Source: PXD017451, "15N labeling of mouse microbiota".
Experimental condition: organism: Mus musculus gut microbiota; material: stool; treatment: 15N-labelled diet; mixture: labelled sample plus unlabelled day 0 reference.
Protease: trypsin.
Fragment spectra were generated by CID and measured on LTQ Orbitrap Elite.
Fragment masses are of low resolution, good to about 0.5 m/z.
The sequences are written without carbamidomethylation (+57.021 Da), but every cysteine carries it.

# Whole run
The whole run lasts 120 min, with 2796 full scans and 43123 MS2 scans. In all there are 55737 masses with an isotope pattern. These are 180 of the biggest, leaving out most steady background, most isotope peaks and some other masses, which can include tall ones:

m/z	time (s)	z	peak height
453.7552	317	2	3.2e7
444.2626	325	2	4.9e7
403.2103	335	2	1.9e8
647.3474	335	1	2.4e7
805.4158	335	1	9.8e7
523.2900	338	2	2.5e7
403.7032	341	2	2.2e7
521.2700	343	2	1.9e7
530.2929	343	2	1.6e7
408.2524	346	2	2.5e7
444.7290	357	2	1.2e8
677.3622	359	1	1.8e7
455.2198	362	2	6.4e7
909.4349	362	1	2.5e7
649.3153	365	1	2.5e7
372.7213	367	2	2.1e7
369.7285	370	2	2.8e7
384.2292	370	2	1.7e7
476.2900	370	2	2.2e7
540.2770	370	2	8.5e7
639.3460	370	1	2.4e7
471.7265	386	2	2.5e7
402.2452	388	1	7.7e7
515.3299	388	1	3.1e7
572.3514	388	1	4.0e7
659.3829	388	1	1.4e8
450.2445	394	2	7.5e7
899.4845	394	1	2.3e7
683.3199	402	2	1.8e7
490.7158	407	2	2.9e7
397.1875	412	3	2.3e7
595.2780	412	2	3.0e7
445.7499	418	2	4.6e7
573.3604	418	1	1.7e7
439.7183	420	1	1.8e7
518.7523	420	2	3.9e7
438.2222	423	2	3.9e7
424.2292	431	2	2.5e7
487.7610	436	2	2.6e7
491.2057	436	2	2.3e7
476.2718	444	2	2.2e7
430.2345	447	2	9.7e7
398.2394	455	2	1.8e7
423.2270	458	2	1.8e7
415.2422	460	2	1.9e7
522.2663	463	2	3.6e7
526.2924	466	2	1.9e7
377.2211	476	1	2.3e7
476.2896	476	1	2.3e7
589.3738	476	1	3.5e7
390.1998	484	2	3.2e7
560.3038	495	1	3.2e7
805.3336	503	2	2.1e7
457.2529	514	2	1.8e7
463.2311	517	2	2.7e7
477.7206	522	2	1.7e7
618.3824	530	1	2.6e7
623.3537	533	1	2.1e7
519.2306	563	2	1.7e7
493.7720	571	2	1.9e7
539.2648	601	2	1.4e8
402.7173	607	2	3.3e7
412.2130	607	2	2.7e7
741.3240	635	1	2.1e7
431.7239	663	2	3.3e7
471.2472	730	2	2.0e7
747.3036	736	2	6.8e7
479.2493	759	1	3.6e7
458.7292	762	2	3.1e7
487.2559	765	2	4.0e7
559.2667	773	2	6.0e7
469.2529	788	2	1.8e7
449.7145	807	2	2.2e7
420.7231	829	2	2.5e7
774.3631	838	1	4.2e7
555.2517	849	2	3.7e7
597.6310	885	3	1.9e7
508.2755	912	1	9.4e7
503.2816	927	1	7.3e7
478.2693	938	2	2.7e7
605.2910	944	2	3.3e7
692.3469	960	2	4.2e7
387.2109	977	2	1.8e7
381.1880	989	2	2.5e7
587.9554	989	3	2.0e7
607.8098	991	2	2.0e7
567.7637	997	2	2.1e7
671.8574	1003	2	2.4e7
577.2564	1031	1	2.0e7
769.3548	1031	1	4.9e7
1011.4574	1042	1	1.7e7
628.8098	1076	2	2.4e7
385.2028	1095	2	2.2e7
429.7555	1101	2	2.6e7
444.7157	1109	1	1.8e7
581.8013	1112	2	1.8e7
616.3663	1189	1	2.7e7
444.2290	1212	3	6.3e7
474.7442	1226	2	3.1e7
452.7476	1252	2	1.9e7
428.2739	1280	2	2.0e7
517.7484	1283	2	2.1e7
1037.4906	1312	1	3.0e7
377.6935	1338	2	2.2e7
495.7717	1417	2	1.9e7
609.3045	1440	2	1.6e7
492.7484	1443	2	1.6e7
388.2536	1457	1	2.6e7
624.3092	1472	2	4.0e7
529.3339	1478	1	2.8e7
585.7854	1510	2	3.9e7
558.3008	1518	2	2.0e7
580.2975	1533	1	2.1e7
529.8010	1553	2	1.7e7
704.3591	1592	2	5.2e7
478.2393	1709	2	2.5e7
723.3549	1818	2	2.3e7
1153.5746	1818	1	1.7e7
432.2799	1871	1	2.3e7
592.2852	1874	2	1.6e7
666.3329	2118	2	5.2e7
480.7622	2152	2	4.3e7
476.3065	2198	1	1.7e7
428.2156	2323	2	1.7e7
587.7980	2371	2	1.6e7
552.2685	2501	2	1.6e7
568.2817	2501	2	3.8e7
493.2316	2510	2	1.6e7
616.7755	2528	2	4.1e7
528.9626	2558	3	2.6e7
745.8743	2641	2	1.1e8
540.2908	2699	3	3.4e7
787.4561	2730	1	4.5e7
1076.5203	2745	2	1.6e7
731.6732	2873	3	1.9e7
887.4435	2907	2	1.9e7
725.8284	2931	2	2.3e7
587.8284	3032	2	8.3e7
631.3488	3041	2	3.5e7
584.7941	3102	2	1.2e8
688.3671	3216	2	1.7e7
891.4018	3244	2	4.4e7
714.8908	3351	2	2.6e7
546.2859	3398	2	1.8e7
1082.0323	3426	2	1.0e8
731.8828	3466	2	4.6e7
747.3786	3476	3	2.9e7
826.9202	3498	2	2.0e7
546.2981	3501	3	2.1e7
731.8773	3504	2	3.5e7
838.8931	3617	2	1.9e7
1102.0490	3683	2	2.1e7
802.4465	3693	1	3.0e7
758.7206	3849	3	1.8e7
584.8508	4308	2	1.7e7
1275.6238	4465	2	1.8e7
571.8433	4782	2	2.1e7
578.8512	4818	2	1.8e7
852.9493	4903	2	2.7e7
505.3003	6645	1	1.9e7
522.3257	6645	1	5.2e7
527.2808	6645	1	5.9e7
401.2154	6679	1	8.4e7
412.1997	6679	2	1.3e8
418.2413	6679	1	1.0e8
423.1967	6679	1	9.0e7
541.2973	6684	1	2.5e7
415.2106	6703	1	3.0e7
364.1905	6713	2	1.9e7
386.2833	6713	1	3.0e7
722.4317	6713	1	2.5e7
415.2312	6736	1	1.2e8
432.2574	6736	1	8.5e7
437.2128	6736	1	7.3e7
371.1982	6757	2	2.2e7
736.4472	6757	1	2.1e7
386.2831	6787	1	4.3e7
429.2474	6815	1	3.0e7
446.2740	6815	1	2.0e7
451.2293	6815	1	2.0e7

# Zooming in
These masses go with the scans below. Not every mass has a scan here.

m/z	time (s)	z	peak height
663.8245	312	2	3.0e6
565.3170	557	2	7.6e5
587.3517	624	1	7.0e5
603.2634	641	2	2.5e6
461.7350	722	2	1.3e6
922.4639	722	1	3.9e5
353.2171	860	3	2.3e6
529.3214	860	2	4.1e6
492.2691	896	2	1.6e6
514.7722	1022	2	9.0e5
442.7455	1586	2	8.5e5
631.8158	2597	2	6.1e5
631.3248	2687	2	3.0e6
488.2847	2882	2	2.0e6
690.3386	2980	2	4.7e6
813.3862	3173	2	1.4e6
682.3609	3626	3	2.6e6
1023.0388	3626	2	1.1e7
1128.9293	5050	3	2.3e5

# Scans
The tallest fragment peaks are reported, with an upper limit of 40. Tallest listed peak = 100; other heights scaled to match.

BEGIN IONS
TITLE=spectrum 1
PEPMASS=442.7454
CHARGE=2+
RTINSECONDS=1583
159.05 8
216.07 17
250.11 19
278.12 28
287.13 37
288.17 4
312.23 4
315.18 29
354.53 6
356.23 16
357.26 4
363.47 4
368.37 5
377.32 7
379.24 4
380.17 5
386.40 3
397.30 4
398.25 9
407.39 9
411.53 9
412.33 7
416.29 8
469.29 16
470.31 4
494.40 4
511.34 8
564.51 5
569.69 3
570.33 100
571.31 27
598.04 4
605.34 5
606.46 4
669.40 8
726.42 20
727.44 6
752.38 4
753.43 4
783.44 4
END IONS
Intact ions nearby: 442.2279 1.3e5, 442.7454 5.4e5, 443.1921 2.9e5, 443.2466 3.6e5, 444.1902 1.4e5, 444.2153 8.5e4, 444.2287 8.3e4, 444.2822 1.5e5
Peptide: TGGVTISHL
Confidence in the match: 0.99
Peak annotations: 159.05 b2; 216.07 b3; 287.13 a4; 315.18 b4; 356.23 y3; 357.26 y3 iso1; 398.25 b5-18; 416.29 b5; 469.29 y4; 470.31 y4 iso1; 511.34 b6-18; 570.33 y5; 571.31 y5 iso1; 669.40 y6; 726.42 y7; 727.44 y7 iso1; 753.43 b8; 783.44 y8

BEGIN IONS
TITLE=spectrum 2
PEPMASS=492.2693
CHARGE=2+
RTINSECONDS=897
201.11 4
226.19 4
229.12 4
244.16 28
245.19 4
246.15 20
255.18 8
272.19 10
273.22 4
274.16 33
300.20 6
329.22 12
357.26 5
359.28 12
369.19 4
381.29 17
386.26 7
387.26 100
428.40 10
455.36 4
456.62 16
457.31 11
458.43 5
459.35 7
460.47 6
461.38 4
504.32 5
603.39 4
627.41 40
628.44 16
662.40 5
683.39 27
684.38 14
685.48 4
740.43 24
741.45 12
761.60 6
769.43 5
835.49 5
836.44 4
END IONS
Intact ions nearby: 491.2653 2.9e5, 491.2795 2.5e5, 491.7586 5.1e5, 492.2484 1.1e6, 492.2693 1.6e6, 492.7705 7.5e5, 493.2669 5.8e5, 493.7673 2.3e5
Peptide: AGDLFVHPK
Confidence in the match: 0.99
Peak annotations: 244.16 b3 or y2; 329.22 a4; 357.26 b4; 381.29 y3; 428.40 y7(2+); 504.32 b5; 603.39 b6; 627.41 y5; 628.44 y5 iso1; 740.43 b7 or y6

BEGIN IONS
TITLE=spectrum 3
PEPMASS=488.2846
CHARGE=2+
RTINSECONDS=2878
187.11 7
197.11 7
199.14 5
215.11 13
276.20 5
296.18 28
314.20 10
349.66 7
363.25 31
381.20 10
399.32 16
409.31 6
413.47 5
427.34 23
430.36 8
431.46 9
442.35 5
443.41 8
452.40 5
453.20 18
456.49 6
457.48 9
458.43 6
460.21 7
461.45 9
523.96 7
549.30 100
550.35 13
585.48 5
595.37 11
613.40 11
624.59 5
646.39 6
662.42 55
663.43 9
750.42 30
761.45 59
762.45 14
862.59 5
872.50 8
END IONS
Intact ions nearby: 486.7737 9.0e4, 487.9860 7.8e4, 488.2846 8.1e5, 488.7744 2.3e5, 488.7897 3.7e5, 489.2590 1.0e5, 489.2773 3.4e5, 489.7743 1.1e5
Peptide: LTVLWSTR
Confidence in the match: 0.99
Peak annotations: 187.11 a2; 197.11 b2-18; 215.11 b2; 276.20 y2; 296.18 b3-18; 314.20 b3; 363.25 y3; 381.20 y6(2+); 399.32 a4; 409.31 b4-18; 427.34 b4; 549.30 y4; 550.35 y4 iso1; 585.48 a5; 595.37 b5-18; 613.40 b5; 662.42 y5; 663.43 y5 iso1; 761.45 y6; 762.45 y6 iso1; 862.59 y7

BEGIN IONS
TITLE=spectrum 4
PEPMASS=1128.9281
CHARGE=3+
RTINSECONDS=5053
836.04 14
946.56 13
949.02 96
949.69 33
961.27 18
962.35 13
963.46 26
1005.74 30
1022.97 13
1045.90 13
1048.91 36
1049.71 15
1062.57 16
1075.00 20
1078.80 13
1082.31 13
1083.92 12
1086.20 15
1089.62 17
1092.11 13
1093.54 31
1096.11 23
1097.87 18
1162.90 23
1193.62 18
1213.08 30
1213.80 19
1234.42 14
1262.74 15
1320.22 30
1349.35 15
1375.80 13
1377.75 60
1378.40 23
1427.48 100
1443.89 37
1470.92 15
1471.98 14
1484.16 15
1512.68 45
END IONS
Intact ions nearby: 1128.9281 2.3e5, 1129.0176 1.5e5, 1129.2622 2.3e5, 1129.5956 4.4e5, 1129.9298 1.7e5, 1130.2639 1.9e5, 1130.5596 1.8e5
Peptide: FTIGIVDDVTNLSLPEVKPAPITAAEGTVECK
Confidence in the match: 0.90
Peak annotations: 836.04 y16(2+); 949.02 y18(2+); 1005.74 y19(2+); 1048.91 y20(2+); 1162.90 y22(2+); 1213.08 y23(2+); 1262.74 y24(2+); 1320.22 y25(2+); 1375.80 b13; 1377.75 y26(2+); 1427.48 y27(2+); 1443.89 y14; 1484.16 y28(2+); 1512.68 y29(2+)

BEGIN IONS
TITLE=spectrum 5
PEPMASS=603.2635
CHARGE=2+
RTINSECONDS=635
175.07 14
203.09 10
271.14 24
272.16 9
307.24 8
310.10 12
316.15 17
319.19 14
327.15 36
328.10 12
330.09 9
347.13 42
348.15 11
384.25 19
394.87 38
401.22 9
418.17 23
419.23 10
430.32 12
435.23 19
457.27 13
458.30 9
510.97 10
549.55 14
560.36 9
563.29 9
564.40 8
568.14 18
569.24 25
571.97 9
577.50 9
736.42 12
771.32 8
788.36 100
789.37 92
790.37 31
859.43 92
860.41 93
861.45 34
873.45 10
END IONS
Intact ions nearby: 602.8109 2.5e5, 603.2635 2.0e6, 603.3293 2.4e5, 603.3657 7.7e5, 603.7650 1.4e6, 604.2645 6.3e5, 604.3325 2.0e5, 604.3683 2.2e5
Peptide: WCAPQQGACK
Confidence in the match: 0.99
Peak annotations: 307.24 y2; 319.19 a2; 347.13 b2; 394.87 y7(2+); 418.17 b3; 430.32 y8(2+); 435.23 y4; 563.29 y5; 771.32 b6; 788.36 y7; 859.43 y8

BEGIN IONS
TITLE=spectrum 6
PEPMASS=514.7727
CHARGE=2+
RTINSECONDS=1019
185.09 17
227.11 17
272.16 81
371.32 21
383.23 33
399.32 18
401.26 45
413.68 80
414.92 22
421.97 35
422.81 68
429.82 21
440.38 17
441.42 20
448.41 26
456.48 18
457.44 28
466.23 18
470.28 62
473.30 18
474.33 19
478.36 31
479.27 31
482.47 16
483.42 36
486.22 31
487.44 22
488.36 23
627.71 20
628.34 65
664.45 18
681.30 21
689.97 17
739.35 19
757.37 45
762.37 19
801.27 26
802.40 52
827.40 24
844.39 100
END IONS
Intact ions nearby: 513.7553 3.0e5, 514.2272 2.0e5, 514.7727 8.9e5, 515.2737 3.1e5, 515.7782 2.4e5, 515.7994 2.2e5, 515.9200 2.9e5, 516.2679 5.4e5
Peptide: ALSELNEPR
Confidence in the match: 0.99
Peak annotations: 185.09 b2; 272.16 y2 or b3; 383.23 b4-18 or y3-18; 401.26 y3 or b4; 422.81 y7(2+); 479.27 y8(2+); 628.34 y5; 739.35 b7-18 or y6-18; 757.37 y6; 827.40 y7-17; 844.39 y7

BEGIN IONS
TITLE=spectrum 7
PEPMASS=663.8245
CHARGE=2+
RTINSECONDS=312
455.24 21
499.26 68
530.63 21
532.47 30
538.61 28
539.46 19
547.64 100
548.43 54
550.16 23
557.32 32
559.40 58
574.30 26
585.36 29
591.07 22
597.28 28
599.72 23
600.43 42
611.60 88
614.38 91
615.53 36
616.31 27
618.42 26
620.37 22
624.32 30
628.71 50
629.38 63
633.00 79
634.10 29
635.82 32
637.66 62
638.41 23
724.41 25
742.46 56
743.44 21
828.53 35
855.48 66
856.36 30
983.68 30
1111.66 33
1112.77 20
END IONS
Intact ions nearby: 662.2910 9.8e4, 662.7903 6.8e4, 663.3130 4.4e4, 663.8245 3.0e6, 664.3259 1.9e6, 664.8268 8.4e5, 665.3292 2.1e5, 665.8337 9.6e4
Peptide: SQQQLQDSHQK
Confidence in the match: 0.99
Peak annotations: 455.24 b4-17; 499.26 y4; 585.36 b5; 591.07 b10(2+); 597.28 y5-17; 614.38 y5; 615.53 y5 iso1; 620.37 y10(2+); 724.41 y6-18; 742.46 y6; 743.44 y6 iso1; 828.53 b7; 855.48 y7; 856.36 y7 iso1; 983.68 y8; 1111.66 y9; 1112.77 y9 iso1

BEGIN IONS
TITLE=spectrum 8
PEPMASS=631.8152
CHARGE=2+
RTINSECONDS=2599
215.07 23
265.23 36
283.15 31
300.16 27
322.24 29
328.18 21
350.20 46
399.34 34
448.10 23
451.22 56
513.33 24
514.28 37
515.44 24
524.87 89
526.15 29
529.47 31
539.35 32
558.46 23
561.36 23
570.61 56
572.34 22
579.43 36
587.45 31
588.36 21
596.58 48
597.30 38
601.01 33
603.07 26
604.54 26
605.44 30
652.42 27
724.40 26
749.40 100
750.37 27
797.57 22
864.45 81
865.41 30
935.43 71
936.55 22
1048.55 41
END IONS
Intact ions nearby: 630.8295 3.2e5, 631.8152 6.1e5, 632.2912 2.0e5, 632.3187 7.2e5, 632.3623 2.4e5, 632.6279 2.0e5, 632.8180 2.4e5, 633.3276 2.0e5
Peptide: DVLADPIYNN[+0.9840]K
Confidence in the match: 0.40
Also possible: DVLADPIYN[+0.9840]NK (0.25); DVLADPLYN[+0.9840]NK (0.25)
Peak annotations, assuming the first: 215.07 b2; 300.16 a3; 328.18 b3; 399.34 b4; 514.28 b5; 524.87 y9(2+); 539.35 y4; 652.42 y5; 724.40 b7; 749.40 y6; 750.37 y6 iso1; 864.45 y7; 865.41 y7 iso1; 935.43 y8; 936.55 y8 iso1; 1048.55 y9

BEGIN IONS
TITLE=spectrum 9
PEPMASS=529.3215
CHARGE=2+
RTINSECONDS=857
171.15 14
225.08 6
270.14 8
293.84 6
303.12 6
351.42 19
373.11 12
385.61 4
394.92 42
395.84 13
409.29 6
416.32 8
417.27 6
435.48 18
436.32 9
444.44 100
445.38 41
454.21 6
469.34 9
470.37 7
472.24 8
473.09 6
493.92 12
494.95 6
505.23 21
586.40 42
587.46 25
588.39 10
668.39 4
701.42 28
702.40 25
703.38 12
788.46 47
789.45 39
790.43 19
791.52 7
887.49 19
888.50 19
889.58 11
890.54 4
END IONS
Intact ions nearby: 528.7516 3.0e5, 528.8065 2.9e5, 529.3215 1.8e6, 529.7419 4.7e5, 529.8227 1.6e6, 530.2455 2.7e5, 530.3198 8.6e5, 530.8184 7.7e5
Peptide: AVVSN[+0.9840]GIIKR
Confidence in the match: 0.99
Peak annotations: 171.15 b2; 270.14 b3; 293.84 y5(2+); 303.12 y2; 351.42 y6(2+); 394.92 y7(2+); 416.32 y3; 435.48 y8-18(2+); 444.44 y8(2+); 454.21 b5-18; 472.24 b5; 493.92 y9(2+); 586.40 y5; 701.42 y6; 788.46 y7; 887.49 y8

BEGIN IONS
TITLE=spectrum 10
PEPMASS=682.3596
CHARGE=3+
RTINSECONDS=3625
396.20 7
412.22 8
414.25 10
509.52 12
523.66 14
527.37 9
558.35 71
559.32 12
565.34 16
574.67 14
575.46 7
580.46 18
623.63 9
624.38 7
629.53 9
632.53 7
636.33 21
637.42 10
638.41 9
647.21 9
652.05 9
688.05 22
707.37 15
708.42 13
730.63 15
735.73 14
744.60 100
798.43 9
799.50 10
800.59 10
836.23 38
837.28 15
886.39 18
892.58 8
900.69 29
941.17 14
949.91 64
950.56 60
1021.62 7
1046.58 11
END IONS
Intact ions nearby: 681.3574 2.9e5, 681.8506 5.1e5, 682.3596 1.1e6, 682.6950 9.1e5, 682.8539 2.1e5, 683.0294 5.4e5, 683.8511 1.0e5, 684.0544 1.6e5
Peptide: NFLAGSKDNVISQIPSQVQ
Confidence in the match: 0.99
Peak annotations: 558.35 y5; 559.32 y5 iso1; 580.46 b11(2+); 688.05 b13(2+); 744.60 b14(2+); 799.50 y7; 836.23 y16(2+); 886.39 y8; 892.58 y17(2+); 900.69 b17(2+); 941.17 b18-18(2+); 949.91 b18(2+); 1046.58 b10

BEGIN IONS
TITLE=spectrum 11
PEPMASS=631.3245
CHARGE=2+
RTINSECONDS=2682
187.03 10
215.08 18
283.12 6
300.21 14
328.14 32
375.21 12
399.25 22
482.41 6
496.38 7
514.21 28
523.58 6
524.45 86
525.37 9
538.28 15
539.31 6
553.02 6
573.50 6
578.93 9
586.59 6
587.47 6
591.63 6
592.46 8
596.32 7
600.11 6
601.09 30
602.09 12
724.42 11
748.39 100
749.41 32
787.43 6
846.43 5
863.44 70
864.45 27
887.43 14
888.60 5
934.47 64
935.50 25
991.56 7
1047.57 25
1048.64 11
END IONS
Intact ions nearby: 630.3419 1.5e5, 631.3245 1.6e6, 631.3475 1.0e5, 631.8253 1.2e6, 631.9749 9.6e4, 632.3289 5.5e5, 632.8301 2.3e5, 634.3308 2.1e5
Peptide: DVLADPIYNNK
Confidence in the match: 0.50
Also possible: DVLADPLYNNK (0.50)
Peak annotations, assuming the first: 187.03 a2; 215.08 b2; 300.21 a3; 328.14 b3; 375.21 y3; 399.25 b4; 496.38 b5-18; 514.21 b5; 524.45 y9(2+); 538.28 y4; 539.31 y4 iso1; 724.42 b7; 748.39 y6; 749.41 y6 iso1; 846.43 y7-17; 863.44 y7; 864.45 y7 iso1; 887.43 b8; 888.60 b8 iso1; 934.47 y8; 935.50 y8 iso1; 1047.57 y9; 1048.64 y9 iso1

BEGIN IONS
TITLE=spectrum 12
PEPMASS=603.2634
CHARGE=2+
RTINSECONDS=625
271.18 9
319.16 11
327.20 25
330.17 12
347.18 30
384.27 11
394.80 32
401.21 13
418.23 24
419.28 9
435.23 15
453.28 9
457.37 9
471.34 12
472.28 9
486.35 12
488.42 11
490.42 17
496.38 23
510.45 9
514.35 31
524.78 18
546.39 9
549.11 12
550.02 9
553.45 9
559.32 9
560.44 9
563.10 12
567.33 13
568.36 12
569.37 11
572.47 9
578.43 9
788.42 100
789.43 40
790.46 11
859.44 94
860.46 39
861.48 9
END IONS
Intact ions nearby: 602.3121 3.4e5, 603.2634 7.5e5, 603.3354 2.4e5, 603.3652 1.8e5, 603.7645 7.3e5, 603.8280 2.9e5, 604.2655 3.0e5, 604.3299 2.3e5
The same precursor as scan 5 and at about the same time. Shared peaks include scan 5's b2, b3, y4, y7, y7(2+) and y8.
Peptide: WCAPQQGACK
Confidence in the match: 0.99
Peak annotations: 319.16 a2; 347.18 b2; 394.80 y7(2+); 418.23 b3; 419.28 b3 iso1; 435.23 y4; 510.45 y9(2+); 788.42 y7; 789.43 y7 iso1; 859.44 y8; 860.46 y8 iso1

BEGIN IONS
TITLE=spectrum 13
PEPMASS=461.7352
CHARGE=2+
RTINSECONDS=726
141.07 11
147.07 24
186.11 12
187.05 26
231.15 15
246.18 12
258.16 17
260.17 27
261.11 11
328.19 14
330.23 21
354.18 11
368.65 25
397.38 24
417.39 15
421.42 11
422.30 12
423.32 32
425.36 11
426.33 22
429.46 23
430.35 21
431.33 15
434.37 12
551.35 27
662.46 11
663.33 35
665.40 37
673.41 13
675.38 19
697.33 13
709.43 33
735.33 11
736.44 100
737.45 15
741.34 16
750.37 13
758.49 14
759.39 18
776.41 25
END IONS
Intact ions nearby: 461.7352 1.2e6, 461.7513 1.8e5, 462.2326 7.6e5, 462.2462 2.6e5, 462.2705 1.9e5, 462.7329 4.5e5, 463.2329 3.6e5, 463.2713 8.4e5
Peptide: ADANQYLK
Confidence in the match: 0.99
Peak annotations: 147.07 y1; 187.05 b2; 258.16 b3; 260.17 y2; 354.18 b4-18; 423.32 y3; 426.33 y7(2+); 551.35 y4; 663.33 b6; 665.40 y5; 736.44 y6; 737.45 y6 iso1; 759.39 b7-17; 776.41 b7

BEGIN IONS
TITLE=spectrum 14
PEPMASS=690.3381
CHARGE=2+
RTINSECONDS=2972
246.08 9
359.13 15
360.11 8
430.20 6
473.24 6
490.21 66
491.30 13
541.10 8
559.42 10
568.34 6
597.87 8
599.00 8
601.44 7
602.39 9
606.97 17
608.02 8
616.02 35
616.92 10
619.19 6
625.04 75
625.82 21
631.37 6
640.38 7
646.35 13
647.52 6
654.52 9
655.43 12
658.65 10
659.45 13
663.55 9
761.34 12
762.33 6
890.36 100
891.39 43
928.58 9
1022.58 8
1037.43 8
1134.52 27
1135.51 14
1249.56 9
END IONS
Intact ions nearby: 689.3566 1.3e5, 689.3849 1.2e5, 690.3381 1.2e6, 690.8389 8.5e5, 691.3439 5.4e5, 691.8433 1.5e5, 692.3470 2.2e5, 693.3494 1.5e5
Peptide: KTISSEDEPFNL
Confidence in the match: 0.99
Peak annotations: 246.08 y2; 430.20 b4; 473.24 y4-17; 490.21 y4; 491.30 y4 iso1; 619.19 y5; 625.04 b11(2+); 646.35 b6; 647.52 b6 iso1; 761.34 b7; 762.33 b7 iso1; 890.36 b8; 891.39 b8 iso1; 1037.43 y9; 1134.52 b10; 1135.51 b10 iso1

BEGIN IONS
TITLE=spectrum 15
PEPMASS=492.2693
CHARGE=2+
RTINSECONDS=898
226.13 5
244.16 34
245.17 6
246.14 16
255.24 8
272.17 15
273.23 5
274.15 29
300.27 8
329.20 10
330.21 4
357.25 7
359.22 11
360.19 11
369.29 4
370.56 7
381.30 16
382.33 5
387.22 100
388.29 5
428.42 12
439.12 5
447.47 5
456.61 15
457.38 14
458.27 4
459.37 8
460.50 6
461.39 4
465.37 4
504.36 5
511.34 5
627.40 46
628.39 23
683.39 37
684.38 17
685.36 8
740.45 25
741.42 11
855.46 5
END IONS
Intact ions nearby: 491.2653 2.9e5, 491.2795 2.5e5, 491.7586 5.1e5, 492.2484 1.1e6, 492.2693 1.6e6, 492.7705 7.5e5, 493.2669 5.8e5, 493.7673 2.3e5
Same precursor as scan 2 and at about the same time. Shared peaks include scan 2's b4, b5, y3, y5 and y7(2+).
Peptide: AGDLFVHPK
Confidence in the match: 0.99
Peak annotations: 226.13 b3-18; 244.16 b3 or y2; 329.20 a4; 357.25 b4; 381.30 y3; 382.33 y3 iso1; 428.42 y7(2+); 504.36 b5; 627.40 y5; 628.39 y5 iso1; 740.45 b7 or y6; 855.46 y7

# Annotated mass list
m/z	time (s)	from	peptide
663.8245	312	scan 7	SQQQLQDSHQK
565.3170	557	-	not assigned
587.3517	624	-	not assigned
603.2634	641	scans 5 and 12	WCAPQQGACK
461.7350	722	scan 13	ADANQYLK
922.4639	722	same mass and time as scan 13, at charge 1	ADANQYLK
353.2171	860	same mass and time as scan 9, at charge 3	AVVSN[+0.9840]GIIKR
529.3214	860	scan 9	AVVSN[+0.9840]GIIKR
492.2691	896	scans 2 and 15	AGDLFVHPK
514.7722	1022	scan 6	ALSELNEPR
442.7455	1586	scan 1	TGGVTISHL
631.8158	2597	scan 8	DVLADPIYNN[+0.9840]K (site uncertain)
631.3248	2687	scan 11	DVLADPIYNNK (I or L uncertain)
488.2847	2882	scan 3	LTVLWSTR
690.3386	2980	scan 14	KTISSEDEPFNL
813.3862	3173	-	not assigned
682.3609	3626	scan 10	NFLAGSKDNVISQIPSQVQ
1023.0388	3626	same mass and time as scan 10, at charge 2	NFLAGSKDNVISQIPSQVQ
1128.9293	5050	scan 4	FTIGIVDDVTNLSLPEVKPAPITAAEGTVECK